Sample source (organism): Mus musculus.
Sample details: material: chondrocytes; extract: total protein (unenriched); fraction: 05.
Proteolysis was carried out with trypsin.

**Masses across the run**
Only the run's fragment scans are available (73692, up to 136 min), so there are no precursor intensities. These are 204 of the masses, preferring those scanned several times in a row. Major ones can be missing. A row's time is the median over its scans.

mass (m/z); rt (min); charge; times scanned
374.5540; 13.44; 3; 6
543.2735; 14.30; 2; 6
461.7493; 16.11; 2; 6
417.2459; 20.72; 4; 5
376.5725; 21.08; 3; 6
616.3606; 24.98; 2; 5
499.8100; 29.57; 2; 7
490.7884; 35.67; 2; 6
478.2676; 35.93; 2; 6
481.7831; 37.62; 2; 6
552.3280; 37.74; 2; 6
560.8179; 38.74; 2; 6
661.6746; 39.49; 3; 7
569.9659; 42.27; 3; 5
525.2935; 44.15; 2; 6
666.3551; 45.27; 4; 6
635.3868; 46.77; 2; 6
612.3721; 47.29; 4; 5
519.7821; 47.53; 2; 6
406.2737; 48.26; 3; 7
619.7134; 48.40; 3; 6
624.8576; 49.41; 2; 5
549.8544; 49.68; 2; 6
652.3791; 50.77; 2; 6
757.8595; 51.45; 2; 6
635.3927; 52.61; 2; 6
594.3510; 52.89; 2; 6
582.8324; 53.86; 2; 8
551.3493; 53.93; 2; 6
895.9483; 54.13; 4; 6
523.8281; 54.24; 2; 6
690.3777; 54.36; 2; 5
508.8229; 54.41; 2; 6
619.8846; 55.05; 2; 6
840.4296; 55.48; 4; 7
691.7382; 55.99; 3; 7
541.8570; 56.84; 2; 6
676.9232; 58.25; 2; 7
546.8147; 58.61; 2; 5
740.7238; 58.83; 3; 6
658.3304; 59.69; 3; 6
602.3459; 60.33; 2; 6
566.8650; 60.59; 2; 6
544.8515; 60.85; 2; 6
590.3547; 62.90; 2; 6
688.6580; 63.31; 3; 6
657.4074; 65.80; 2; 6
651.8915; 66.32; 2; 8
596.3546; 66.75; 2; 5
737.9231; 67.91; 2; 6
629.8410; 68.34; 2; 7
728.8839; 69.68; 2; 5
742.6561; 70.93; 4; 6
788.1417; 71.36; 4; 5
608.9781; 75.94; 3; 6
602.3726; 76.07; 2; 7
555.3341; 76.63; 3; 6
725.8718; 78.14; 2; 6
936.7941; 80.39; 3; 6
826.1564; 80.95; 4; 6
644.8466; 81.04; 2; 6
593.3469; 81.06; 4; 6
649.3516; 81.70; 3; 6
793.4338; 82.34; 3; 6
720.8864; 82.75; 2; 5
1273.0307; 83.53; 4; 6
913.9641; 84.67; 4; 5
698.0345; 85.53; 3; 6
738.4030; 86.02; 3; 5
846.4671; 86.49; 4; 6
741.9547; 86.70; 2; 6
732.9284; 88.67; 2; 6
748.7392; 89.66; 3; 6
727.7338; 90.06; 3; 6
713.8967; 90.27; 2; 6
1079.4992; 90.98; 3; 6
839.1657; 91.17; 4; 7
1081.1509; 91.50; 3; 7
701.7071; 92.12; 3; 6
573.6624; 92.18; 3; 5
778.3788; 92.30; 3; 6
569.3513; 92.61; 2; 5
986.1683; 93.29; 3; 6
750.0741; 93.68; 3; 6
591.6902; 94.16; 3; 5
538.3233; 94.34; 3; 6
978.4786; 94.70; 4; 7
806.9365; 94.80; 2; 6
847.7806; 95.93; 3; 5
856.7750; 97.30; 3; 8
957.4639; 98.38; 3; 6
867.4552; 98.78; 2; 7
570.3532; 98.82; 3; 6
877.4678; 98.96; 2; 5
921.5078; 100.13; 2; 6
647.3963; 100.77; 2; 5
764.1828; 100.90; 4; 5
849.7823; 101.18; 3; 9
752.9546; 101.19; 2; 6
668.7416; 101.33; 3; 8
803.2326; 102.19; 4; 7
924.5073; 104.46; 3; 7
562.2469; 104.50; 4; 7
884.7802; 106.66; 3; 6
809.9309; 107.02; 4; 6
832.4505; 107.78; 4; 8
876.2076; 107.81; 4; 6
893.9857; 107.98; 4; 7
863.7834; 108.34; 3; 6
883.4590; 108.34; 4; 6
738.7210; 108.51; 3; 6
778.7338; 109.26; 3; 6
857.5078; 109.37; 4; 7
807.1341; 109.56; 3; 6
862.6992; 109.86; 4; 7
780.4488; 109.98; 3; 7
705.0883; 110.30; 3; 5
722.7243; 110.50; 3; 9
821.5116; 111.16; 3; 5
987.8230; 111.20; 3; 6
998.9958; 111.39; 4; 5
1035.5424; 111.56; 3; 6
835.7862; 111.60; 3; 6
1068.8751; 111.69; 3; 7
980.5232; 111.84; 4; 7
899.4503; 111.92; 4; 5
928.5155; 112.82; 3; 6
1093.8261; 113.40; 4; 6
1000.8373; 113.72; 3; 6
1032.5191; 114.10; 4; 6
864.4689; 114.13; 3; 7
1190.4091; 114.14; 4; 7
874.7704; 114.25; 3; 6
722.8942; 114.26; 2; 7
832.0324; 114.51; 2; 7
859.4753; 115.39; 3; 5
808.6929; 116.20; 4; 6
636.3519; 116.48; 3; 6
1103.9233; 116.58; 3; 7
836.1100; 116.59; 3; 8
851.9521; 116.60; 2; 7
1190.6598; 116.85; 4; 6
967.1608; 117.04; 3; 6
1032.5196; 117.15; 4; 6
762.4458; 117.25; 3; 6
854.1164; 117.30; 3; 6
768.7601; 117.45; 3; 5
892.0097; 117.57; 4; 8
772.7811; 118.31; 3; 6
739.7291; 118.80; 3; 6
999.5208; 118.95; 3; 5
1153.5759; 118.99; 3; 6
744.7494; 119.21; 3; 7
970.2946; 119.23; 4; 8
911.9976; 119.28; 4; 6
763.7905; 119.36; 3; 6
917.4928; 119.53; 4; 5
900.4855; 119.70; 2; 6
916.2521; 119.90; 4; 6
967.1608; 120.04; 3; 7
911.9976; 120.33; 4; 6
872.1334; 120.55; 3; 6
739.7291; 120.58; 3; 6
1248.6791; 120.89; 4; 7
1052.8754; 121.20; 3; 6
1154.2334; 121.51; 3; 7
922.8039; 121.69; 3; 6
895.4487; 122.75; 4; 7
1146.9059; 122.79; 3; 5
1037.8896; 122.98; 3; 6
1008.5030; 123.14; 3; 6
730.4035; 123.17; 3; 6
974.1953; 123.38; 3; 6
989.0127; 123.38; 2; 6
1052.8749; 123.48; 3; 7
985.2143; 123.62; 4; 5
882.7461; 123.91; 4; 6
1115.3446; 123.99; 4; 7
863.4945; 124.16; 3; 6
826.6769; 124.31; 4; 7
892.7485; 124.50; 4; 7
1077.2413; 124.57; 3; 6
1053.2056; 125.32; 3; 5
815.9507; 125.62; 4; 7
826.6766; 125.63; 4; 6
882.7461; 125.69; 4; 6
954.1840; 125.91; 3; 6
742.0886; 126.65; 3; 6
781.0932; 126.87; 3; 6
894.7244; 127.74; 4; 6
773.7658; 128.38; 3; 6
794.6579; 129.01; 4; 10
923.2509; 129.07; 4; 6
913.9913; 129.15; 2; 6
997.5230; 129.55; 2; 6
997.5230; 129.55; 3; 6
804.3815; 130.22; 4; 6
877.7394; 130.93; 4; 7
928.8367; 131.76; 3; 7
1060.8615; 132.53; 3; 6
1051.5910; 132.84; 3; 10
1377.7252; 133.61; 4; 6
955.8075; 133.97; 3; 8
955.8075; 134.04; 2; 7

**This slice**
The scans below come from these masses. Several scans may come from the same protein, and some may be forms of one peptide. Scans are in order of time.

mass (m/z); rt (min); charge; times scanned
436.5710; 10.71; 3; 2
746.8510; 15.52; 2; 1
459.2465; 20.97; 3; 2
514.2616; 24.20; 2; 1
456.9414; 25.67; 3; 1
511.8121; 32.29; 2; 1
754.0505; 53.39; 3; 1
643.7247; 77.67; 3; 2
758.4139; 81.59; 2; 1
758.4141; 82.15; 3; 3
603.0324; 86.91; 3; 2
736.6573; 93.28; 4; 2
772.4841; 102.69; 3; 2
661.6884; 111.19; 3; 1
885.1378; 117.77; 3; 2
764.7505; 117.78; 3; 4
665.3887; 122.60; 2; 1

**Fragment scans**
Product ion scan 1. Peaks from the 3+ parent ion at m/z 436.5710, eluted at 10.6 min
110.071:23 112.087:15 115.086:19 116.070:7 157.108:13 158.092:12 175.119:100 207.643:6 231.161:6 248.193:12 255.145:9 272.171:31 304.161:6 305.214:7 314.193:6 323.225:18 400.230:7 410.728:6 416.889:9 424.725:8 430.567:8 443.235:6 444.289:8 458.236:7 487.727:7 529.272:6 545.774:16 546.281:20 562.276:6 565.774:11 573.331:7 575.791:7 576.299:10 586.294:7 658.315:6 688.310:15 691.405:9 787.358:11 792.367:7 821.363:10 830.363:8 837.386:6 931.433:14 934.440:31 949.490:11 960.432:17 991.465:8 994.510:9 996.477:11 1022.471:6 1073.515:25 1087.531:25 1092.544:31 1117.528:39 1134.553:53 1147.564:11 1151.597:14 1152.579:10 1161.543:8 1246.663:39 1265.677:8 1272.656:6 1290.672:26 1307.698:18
First choice: (+304.21)-REEEERR (prob. 99%)
Protein: Protein PRRC2C (Prrc2c, Q3TLH4) (or a close relative)
Peak assignments: 112.087 [immonium R-NH3] | 157.108 [y1-H2O] | 158.092 [y1-NH3] | 175.119 [y1] | 231.161 [b1^2] | 305.214 [tag ion] | 314.193 [y2-NH3] | 424.725 [b4^2] | 430.567 [precursor-H2O^3] | 443.235 [y3-NH3] | 573.331 [b2-NH3] | 691.405 [a3] | 830.363 [y6-NH3] | 1307.698 [precursor]

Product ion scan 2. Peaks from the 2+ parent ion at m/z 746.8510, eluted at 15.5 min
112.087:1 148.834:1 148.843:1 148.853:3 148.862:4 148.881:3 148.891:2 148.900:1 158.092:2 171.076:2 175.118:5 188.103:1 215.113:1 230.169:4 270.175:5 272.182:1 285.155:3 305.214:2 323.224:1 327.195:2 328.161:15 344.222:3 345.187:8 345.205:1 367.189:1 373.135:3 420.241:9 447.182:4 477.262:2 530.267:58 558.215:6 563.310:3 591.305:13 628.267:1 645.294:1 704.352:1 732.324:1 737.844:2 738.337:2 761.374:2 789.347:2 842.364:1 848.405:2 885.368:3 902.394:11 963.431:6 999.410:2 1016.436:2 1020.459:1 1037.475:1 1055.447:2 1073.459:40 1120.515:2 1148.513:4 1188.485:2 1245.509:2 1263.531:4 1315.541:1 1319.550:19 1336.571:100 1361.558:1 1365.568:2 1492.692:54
First choice: no confident match

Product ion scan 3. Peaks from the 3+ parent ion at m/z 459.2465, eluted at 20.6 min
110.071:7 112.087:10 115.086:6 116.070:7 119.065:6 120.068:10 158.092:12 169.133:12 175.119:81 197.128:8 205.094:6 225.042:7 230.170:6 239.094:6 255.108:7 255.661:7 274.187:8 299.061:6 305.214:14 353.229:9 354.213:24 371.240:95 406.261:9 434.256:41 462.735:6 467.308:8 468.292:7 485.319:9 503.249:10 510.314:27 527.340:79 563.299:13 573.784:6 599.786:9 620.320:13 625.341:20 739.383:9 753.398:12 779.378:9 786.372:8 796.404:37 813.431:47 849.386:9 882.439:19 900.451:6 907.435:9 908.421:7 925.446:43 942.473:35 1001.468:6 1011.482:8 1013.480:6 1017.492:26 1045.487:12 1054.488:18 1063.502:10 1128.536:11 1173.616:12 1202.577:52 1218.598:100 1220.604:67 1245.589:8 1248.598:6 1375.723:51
First choice: (+304.21)-EEGNDRPVR (prob. 99%)
Protein: Protein PRRC2C (Prrc2c, Q3TLH4)
Peak assignments: 112.087 [immonium R-NH3] | 158.092 [y1-NH3] | 169.133 [int. PV-CO] | 175.119 [y1] | 197.128 [int. PV] | 255.661 [y4-NH3^2] | 274.187 [y2] | 305.214 [tag ion] | 353.229 [y3-H2O] | 354.213 [y3-NH3] | 371.240 [y3] | 406.261 [a1] | 434.256 [b1] | 462.735 [y8-H2O^2] | 503.249 [b6^2] | 510.314 [y4-NH3] | 527.340 [y4] | 563.299 [b2] | 620.320 [b3] | 625.341 [y5-NH3] | 739.383 [y6-NH3] | 796.404 [y7-NH3] | 813.431 [y7] | 849.386 [b5] | 925.446 [y8-NH3] | 942.473 [y8] | 1375.723 [precursor]

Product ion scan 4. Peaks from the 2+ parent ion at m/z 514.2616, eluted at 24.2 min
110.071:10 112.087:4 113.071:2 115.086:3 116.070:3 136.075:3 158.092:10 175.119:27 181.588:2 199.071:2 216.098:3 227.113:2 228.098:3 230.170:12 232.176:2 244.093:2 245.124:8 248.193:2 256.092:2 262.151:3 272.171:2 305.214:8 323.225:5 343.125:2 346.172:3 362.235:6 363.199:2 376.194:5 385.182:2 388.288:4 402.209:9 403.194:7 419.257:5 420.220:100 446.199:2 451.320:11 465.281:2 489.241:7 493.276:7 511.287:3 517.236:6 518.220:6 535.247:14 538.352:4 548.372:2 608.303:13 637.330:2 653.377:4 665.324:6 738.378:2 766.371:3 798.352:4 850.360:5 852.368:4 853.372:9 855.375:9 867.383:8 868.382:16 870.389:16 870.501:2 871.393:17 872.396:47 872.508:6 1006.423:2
First choice: (+304.21)-GMDGTSR (prob. 99%)
Protein: RRP15-like protein (Rrp15, Q9CYX7)
Peak assignments: 112.087 [immonium R-NH3] | 158.092 [y1-NH3] | 175.119 [y1] | 245.124 [y2-NH3] | 262.151 [y2] | 305.214 [tag ion] | 346.172 [y3-NH3] | 362.235 [b1] | 363.199 [y3] | 402.209 [y4-H2O] | 403.194 [y4-NH3] | 420.220 [y4] | 465.281 [a2] | 493.276 [b2] | 517.236 [y5-H2O] | 518.220 [y5-NH3] | 535.247 [y5] | 608.303 [b3] | 637.330 [a4] | 665.324 [b4] | 738.378 [a5] | 766.371 [b5]

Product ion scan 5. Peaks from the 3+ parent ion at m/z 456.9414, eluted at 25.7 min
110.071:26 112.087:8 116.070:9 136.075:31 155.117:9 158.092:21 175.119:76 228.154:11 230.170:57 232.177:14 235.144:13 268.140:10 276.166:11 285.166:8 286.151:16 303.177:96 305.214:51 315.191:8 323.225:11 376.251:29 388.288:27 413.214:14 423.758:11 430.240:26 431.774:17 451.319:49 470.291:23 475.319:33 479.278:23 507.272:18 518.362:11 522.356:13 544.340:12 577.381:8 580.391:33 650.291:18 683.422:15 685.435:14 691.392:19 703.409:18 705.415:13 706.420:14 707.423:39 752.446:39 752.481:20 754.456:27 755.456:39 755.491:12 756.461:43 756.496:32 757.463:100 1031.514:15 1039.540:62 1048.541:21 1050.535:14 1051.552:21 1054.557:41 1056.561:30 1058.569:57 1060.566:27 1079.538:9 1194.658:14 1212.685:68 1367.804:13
First choice: (+304.21)-SDK(+304.21)PASR (prob. 35%)
Protein: Katanin p60 ATPase-containing subunit A-like 1 (Katnal1, Q8K0T4), if the peptide is right
Peak assignments: 112.087 [immonium R-NH3] | 158.092 [y1-NH3] | 175.119 [y1] | 305.214 [tag ion] | 413.214 [y4-NH3] | 430.240 [y4] | 431.774 [y5^2] | 470.291 [b3^2] | 479.278 [a2] | 507.272 [b2]

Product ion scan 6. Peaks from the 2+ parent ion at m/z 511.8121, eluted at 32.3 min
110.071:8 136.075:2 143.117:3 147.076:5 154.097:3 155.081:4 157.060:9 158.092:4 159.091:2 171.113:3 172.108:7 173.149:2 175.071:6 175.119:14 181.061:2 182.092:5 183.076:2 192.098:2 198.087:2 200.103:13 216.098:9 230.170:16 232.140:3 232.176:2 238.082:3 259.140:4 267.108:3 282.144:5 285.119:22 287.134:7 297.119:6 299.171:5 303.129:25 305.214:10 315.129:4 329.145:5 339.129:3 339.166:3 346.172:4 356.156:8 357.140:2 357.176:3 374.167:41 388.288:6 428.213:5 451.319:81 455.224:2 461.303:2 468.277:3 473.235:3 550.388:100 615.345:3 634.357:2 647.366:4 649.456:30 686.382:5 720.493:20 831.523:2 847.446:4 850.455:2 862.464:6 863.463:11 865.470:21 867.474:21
First choice: SSQAVVK(+304.21) (prob. 98%)
Protein: Protein PRRC2C (Prrc2c, Q3TLH4)
Peak assignments: 143.117 [int. AV-CO] | 147.076 [a2] | 157.060 [b2-H2O] | 171.113 [int. AV] | 172.108 [int. QA-CO] | 175.071 [b2] | 198.087 [int. SQ-H2O] | 200.103 [int. QA] | 216.098 [int. SQ] | 285.119 [b3-H2O] | 287.134 [int. SQA] | 299.171 [int. QAV] | 303.129 [b3] | 305.214 [tag ion] | 346.172 [a4] | 356.156 [b4-H2O] | 357.140 [b4-NH3] | 374.167 [b4] | 451.319 [y1] | 455.224 [b5-H2O] | 473.235 [b5] | 550.388 [y2] | 649.456 [y3] | 720.493 [y4] | 831.523 [y5-NH3]

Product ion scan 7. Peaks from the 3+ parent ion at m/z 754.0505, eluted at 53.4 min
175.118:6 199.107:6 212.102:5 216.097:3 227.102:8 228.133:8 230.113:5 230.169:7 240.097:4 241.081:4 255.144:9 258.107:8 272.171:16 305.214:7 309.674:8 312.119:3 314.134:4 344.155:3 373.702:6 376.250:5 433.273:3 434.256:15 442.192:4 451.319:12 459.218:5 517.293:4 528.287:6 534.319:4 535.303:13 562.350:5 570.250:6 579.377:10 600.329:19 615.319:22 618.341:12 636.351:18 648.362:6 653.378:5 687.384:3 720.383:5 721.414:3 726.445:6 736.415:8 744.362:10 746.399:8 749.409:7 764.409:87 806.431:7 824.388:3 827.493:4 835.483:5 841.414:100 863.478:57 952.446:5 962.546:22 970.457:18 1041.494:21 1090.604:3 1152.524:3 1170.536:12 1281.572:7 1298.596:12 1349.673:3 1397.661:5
First choice: (+304.21)-ETTQVVQEAEPESGAQPR (prob. 99%)
Protein: Protein PRRC2C (Prrc2c, Q3TLH4)
Peak assignments: 175.118 [y1] | 199.107 [int. EP-CO] | 212.102 [int. TQ-H2O] | 216.097 [int. SGA] | 227.102 [int. EP] | 228.133 [int. QV] | 230.113 [int. TQ] | 240.097 [int. QE-H2O] | 255.144 [y2-NH3] | 258.107 [int. QE] | 272.171 [y2] | 305.214 [tag ion] | 314.134 [int. PES] | 344.155 [int. SGAQ] | 434.256 [b1] | 442.192 [int. PESGA] | 517.293 [b2-H2O] | 528.287 [y5] | 535.303 [b2] | 570.250 [int. PESGAQ] | 615.319 [y6] | 618.341 [b3-H2O] | 636.351 [b3] | 736.415 [a4] | 744.362 [y7] | 746.399 [b4-H2O] | 764.409 [b4] | 824.388 [y8-NH3] | 835.483 [a5] | 841.414 [y8] | 863.478 [b5] | 952.446 [y9-H2O] | 962.546 [b6] | 970.457 [y9] | 1041.494 [y10] | 1090.604 [b7] | 1152.524 [y11-H2O] | 1170.536 [y11] | 1281.572 [y12-NH3] | 1298.596 [y12] | 1397.661 [y13]

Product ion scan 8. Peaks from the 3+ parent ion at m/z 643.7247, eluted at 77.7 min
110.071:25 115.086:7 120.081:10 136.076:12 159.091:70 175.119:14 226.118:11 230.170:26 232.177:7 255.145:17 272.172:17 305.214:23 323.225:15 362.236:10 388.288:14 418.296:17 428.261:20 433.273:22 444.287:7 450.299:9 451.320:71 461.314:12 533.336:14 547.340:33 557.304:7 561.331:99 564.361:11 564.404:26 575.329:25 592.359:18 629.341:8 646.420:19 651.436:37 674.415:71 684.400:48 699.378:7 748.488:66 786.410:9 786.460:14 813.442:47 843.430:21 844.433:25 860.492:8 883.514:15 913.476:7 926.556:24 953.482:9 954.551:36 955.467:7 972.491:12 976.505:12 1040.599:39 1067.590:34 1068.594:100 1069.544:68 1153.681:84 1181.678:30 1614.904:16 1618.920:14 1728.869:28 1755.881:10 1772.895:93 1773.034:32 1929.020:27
First choice: (+304.21)-RMPPPANLPSLK(+304.21) (prob. 99%)
Protein: Protein PRRC2C (Prrc2c, Q3TLH4) (or a close relative)
Peak assignments: 305.214 [tag ion] | 451.320 [y1] | 461.314 [b1] | 564.361 [a2] | 564.404 [y2] | 575.329 [b2-NH3] | 592.359 [b2] | 651.436 [y3] | 748.488 [y4] | 786.460 [b4] | 883.514 [b5] | 926.556 [a6] | 954.551 [b6] | 1040.599 [a7] | 1068.594 [b7] | 1153.681 [a8] | 1181.678 [b8]

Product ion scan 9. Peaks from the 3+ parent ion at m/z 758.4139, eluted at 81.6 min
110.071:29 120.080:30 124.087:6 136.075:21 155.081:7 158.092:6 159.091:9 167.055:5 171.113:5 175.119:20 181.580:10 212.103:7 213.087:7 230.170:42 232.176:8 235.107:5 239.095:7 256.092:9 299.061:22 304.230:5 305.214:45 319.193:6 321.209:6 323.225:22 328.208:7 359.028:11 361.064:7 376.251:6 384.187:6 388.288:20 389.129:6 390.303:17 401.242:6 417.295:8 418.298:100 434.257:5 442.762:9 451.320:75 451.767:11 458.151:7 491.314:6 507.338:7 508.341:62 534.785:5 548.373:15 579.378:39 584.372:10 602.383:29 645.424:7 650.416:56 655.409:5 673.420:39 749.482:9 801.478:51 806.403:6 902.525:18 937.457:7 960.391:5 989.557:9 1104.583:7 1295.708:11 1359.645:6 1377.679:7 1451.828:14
First choice: (+304.21)-LPSAQTSN(+0.98)GTDFVAAGK(+304.21) (prob. 98%)
Protein: Protein PRRC2C (Prrc2c, Q3TLH4)
Peak assignments: 120.080 [immonium F] | 171.113 [int. VA] | 305.214 [tag ion] | 384.187 [int. PSAQ] | 389.129 [int. N(+0.98)GTD] | 390.303 [a1] | 418.298 [b1] | 451.320 [y1] | 491.314 [y2-NH3] | 508.341 [y2] | 579.378 [y3] | 584.372 [b3-H2O] | 602.383 [b3] | 645.424 [a4] | 650.416 [y4] | 655.409 [b4-H2O] | 673.420 [b4] | 749.482 [y5] | 801.478 [b5] | 902.525 [b6] | 989.557 [b7] | 1104.583 [b8] | 1377.679 [b11]

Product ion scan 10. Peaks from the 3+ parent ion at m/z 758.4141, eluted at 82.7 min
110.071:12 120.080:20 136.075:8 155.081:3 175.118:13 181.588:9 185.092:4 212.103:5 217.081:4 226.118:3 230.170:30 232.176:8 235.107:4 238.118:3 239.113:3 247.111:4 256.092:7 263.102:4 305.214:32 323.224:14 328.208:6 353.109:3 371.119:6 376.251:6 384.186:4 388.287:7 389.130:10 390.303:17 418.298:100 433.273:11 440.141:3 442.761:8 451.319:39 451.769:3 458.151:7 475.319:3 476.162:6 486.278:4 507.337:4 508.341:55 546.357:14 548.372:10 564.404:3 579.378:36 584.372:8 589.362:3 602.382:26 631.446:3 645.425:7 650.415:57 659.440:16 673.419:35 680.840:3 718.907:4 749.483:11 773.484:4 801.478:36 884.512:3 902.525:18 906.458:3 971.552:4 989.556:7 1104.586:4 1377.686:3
Same precursor as scan 9. Recurring here: that scan's b7, b8, b11, y1, y2, y3, y4 and y5.
First choice: (+304.21)-LPSAQTSN(+0.98)GTDFVAAGK(+304.21) (prob. 90%)
Protein: Protein PRRC2C (Prrc2c, Q3TLH4)
Peak assignments: 120.080 [immonium F] | 185.092 [int. PS] | 217.081 [int. TD] | 235.107 [int. DF-CO] | 263.102 [int. DF] | 305.214 [tag ion] | 384.186 [int. PSAQ] | 389.130 [int. N(+0.98)GTD] | 390.303 [a1] | 418.298 [b1] | 451.319 [y1] | 508.341 [y2] | 579.378 [y3] | 584.372 [b3-H2O] | 602.382 [b3] | 645.425 [a4] | 650.415 [y4] | 673.419 [b4] | 749.483 [y5] | 773.484 [a5] | 801.478 [b5] | 884.512 [b6-H2O] | 902.525 [b6] | 971.552 [b7-H2O] | 989.556 [b7] | 1104.586 [b8] | 1377.686 [b11]

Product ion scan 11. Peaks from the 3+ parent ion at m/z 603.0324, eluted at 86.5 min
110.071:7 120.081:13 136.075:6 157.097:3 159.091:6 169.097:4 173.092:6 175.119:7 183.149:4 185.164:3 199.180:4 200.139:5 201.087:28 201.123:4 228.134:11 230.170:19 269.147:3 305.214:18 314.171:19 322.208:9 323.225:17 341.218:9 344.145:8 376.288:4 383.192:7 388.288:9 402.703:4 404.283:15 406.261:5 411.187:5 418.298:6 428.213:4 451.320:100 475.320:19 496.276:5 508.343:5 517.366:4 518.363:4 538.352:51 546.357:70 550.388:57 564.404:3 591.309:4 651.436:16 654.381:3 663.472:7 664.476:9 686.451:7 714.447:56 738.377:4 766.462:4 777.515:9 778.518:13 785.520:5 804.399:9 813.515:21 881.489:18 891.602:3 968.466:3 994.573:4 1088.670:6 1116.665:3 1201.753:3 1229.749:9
First choice: (+304.21)-VAAPAVLN(+0.98)DISK(+304.21) (prob. 99%)
Protein: Protein PRRC2C (Prrc2c, Q3TLH4)
Peak assignments: 169.097 [int. AP] | 201.123 [int. IS] | 305.214 [tag ion] | 344.145 [int. LN(+0.98)D] | 376.288 [a1] | 404.283 [b1] | 451.320 [y1] | 475.320 [b2] | 496.276 [int. PAVLN(+0.98)] | 518.363 [a3] | 538.352 [y2] | 546.357 [b3] | 651.436 [y3] | 686.451 [a5] | 714.447 [b5] | 766.462 [y4] | 785.520 [a6] | 813.515 [b6] | 881.489 [y5] | 994.573 [y6]

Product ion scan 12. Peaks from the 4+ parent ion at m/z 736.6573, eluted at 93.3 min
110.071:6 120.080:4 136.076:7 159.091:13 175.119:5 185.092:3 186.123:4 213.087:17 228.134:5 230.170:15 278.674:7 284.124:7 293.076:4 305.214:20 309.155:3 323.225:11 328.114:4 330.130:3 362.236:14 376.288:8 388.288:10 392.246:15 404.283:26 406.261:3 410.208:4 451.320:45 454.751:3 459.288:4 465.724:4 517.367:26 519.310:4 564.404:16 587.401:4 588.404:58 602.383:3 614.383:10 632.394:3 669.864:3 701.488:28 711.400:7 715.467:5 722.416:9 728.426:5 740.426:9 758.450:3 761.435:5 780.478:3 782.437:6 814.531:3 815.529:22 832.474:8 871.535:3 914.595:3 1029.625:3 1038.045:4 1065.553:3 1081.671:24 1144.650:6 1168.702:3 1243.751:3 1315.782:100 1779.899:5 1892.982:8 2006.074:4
First choice: (+304.21)-GPPPSWASEPERPSILSASELK(+304.21) (prob. 90%)
Protein: Protein PRRC2C (Prrc2c, Q3TLH4)
Peak assignments: 159.091 [immonium W] | 305.214 [tag ion] | 362.236 [b1] | 451.320 [y1] | 459.288 [b2] | 564.404 [y2] | 722.416 [b5-H2O] | 740.426 [b5] | 780.478 [y4] | 1038.045 [b17-H2O^2] | 1779.899 [b14] | 1892.982 [b15] | 2006.074 [b16]

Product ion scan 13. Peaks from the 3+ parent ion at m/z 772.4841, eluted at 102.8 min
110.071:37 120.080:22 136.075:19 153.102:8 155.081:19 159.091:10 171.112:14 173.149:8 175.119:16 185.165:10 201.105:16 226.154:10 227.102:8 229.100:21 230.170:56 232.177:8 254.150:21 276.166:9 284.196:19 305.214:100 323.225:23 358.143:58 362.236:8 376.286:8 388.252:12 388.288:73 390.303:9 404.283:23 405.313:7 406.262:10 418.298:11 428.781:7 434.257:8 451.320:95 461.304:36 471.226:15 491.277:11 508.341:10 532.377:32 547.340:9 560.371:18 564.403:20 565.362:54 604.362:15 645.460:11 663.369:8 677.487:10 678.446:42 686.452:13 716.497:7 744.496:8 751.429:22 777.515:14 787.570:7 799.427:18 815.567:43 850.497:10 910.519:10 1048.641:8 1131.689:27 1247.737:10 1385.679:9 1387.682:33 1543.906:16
First choice: VAIVK(+304.21)PGVPMEIVLNK(+304.21) (prob. 99%)
Protein: Hypoxia up-regulated protein 1 (Hyou1, Q9JKR6)
Peak assignments: 153.102 [b2-H2O] | 171.112 [b2] | 254.150 [int. PGV] | 284.196 [b3] | 305.214 [tag ion] | 358.143 [int. PME] | 451.320 [y1] | 471.226 [int. PMEI] | 565.362 [y2] | 645.460 [int. IVK(+304.21)] | 678.446 [y3] | 686.452 [int. VK(+304.21)PG] | 716.497 [int. AIVK(+304.21)] | 777.515 [y4] | 787.570 [a5] | 815.567 [b5] | 1247.737 [y8]

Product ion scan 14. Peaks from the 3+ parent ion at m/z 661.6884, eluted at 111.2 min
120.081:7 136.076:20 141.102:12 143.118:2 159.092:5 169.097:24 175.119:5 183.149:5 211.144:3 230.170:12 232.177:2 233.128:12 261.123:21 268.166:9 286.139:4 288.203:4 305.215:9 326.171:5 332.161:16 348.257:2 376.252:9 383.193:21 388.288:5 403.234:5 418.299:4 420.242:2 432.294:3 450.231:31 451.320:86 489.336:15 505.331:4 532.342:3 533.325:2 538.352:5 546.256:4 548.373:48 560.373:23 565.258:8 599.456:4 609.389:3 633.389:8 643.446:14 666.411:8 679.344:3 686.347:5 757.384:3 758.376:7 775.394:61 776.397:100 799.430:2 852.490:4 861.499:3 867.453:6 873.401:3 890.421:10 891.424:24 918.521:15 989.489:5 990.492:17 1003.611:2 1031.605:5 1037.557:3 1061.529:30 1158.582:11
First choice: (+304.21)-INYGDLGFLGPEDLR (prob. 90%)
Protein: Hypoxia up-regulated protein 1 (Hyou1, Q9JKR6)
Peak assignments: 120.081 [immonium F] | 136.076 [immonium Y] | 175.119 [y1] | 288.203 [y2] | 305.215 [tag ion] | 403.234 [y3] | 418.299 [b1] | 532.342 [b2] | 686.347 [y6] | 799.430 [y7] | 867.453 [b5] | 1037.557 [b7]

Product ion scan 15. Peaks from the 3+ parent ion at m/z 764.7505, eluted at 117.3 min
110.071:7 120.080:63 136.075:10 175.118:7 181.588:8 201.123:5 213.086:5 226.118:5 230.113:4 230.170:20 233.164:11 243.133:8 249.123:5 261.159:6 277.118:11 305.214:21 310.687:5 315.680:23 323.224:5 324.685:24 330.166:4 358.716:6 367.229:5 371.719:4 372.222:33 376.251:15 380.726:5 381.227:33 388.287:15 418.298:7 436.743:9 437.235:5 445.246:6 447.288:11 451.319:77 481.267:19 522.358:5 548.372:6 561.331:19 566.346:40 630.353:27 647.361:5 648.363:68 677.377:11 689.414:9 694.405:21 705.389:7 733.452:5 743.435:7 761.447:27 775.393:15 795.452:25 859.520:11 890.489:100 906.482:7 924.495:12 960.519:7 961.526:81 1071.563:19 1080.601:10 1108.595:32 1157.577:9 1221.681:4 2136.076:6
First choice: (+304.21)-AANSLEAFIFETQDK(+304.21) (prob. 99%)
Protein: Hypoxia up-regulated protein 1 (Hyou1, Q9JKR6)
Peak assignments: 120.080 [immonium F] | 201.123 [int. SL] | 230.113 [int. TQ] | 233.164 [int. FI-CO] | 243.133 [int. LE] | 249.123 [int. FE-CO] | 261.159 [int. FI] | 277.118 [int. FE] | 305.214 [tag ion] | 330.166 [int. SLE] | 376.251 [b1] | 447.288 [b2] | 451.319 [y1] | 561.331 [b3] | 566.346 [y2] | 630.353 [b4-H2O] | 648.363 [b4] | 677.377 [y3-NH3] | 694.405 [y3] | 733.452 [a5] | 743.435 [b5-H2O] | 761.447 [b5] | 795.452 [y4] | 890.489 [b6] | 906.482 [y5-H2O] | 924.495 [y5] | 961.526 [b7] | 1071.563 [y6] | 1080.601 [a8] | 1108.595 [b8] | 1221.681 [b9]

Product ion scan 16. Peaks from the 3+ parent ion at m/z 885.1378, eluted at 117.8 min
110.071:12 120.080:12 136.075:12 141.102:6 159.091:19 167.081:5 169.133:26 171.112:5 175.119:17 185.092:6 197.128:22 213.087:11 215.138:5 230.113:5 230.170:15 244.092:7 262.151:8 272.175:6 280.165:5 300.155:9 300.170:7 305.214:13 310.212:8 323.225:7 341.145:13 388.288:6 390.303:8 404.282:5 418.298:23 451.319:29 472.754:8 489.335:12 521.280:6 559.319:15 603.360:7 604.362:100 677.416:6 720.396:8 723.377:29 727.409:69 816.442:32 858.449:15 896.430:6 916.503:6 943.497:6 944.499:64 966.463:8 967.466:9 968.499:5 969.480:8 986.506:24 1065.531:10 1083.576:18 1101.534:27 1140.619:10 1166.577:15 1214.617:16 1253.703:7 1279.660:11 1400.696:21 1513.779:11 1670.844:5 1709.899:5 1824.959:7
First choice: (+304.21)-IADPDQPVLWLDQMPAPSLSR (prob. 99%)
Protein: Tetratricopeptide repeat domain 13 (Ttc13, A0A1L1SSC7)
Peak assignments: 159.091 [immonium W] | 167.081 [int. PS-H2O] | 169.133 [int. PV-CO] | 175.119 [y1] | 185.092 [int. PS] | 197.128 [int. PV] | 213.087 [int. DP] | 244.092 [int. DQ] | 262.151 [y2] | 272.175 [int. LW-CO] | 280.165 [y5^2] | 300.170 [int. LW] | 305.214 [tag ion] | 310.212 [int. PVL] | 341.145 [int. PDQ] | 390.303 [a1] | 418.298 [b1] | 489.335 [b2] | 559.319 [y5] | 604.362 [b3] | 727.409 [y7] | 816.442 [b5] | 858.449 [y8] | 916.503 [a6] | 944.499 [b6] | 968.499 [y9-H2O] | 969.480 [y9-NH3] | 986.506 [y9] | 1101.534 [y10] | 1140.619 [b8] | 1214.617 [y11] | 1253.703 [b9] | 1400.696 [y12] | 1513.779 [y13] | 1709.899 [y15]

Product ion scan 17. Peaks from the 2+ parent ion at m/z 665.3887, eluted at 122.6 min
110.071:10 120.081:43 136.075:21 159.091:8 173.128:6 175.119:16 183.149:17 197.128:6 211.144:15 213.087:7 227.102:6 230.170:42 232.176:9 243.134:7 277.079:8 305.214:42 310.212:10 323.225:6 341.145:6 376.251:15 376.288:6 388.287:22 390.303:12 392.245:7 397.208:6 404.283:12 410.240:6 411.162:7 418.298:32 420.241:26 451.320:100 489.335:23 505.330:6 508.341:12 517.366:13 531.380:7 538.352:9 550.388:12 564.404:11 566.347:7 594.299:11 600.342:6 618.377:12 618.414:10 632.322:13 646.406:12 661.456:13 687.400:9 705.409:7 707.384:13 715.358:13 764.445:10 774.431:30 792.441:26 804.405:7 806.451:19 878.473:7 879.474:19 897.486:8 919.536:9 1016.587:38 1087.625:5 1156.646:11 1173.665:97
First choice: not identified

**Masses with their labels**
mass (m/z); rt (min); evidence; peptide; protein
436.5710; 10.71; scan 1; (+304.21)-REEEERR; Prrc2c (or a close relative)
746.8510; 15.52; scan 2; not assigned; -
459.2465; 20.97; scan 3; (+304.21)-EEGNDRPVR; Prrc2c
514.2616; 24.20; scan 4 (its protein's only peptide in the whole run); (+304.21)-GMDGTSR; Rrp15 (rests on one peptide)
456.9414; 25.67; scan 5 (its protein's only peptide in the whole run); (+304.21)-SDK(+304.21)PASR (only a guess); Katnal1, if the peptide is right (rests on one peptide)
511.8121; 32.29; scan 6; SSQAVVK(+304.21); Prrc2c
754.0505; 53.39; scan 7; (+304.21)-ETTQVVQEAEPESGAQPR; Prrc2c
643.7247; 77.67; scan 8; (+304.21)-RMPPPANLPSLK(+304.21); Prrc2c (or a close relative)
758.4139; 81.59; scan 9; (+304.21)-LPSAQTSN(+0.98)GTDFVAAGK(+304.21); Prrc2c
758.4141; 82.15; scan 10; (+304.21)-LPSAQTSN(+0.98)GTDFVAAGK(+304.21); Prrc2c
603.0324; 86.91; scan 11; (+304.21)-VAAPAVLN(+0.98)DISK(+304.21); Prrc2c
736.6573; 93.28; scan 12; (+304.21)-GPPPSWASEPERPSILSASELK(+304.21); Prrc2c
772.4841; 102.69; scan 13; VAIVK(+304.21)PGVPMEIVLNK(+304.21); Hyou1
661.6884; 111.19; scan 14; (+304.21)-INYGDLGFLGPEDLR; Hyou1
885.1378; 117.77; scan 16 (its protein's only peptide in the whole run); (+304.21)-IADPDQPVLWLDQMPAPSLSR; Ttc13 (rests on one peptide)
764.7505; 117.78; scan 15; (+304.21)-AANSLEAFIFETQDK(+304.21); Hyou1
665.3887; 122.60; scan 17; not assigned; -

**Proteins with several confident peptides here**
- Scans 1, 3, 6, 7, 8, 9, 10, 11 and 12: 8 peptides of Protein PRRC2C (Prrc2c, Q3TLH4). These scans cover residues 55-66, 283-304, 467-473, 616-633, 978-986, 1492-1498, 1912-1928 and 1948-1959 of its 2846 residues. 2 of the peptides could also come from a close relative.
- Scans 13, 14 and 15: 3 peptides of Hypoxia up-regulated protein 1 (Hyou1, Q9JKR6). These scans cover residues 47-62, 495-509 and 739-753 of its 999 residues.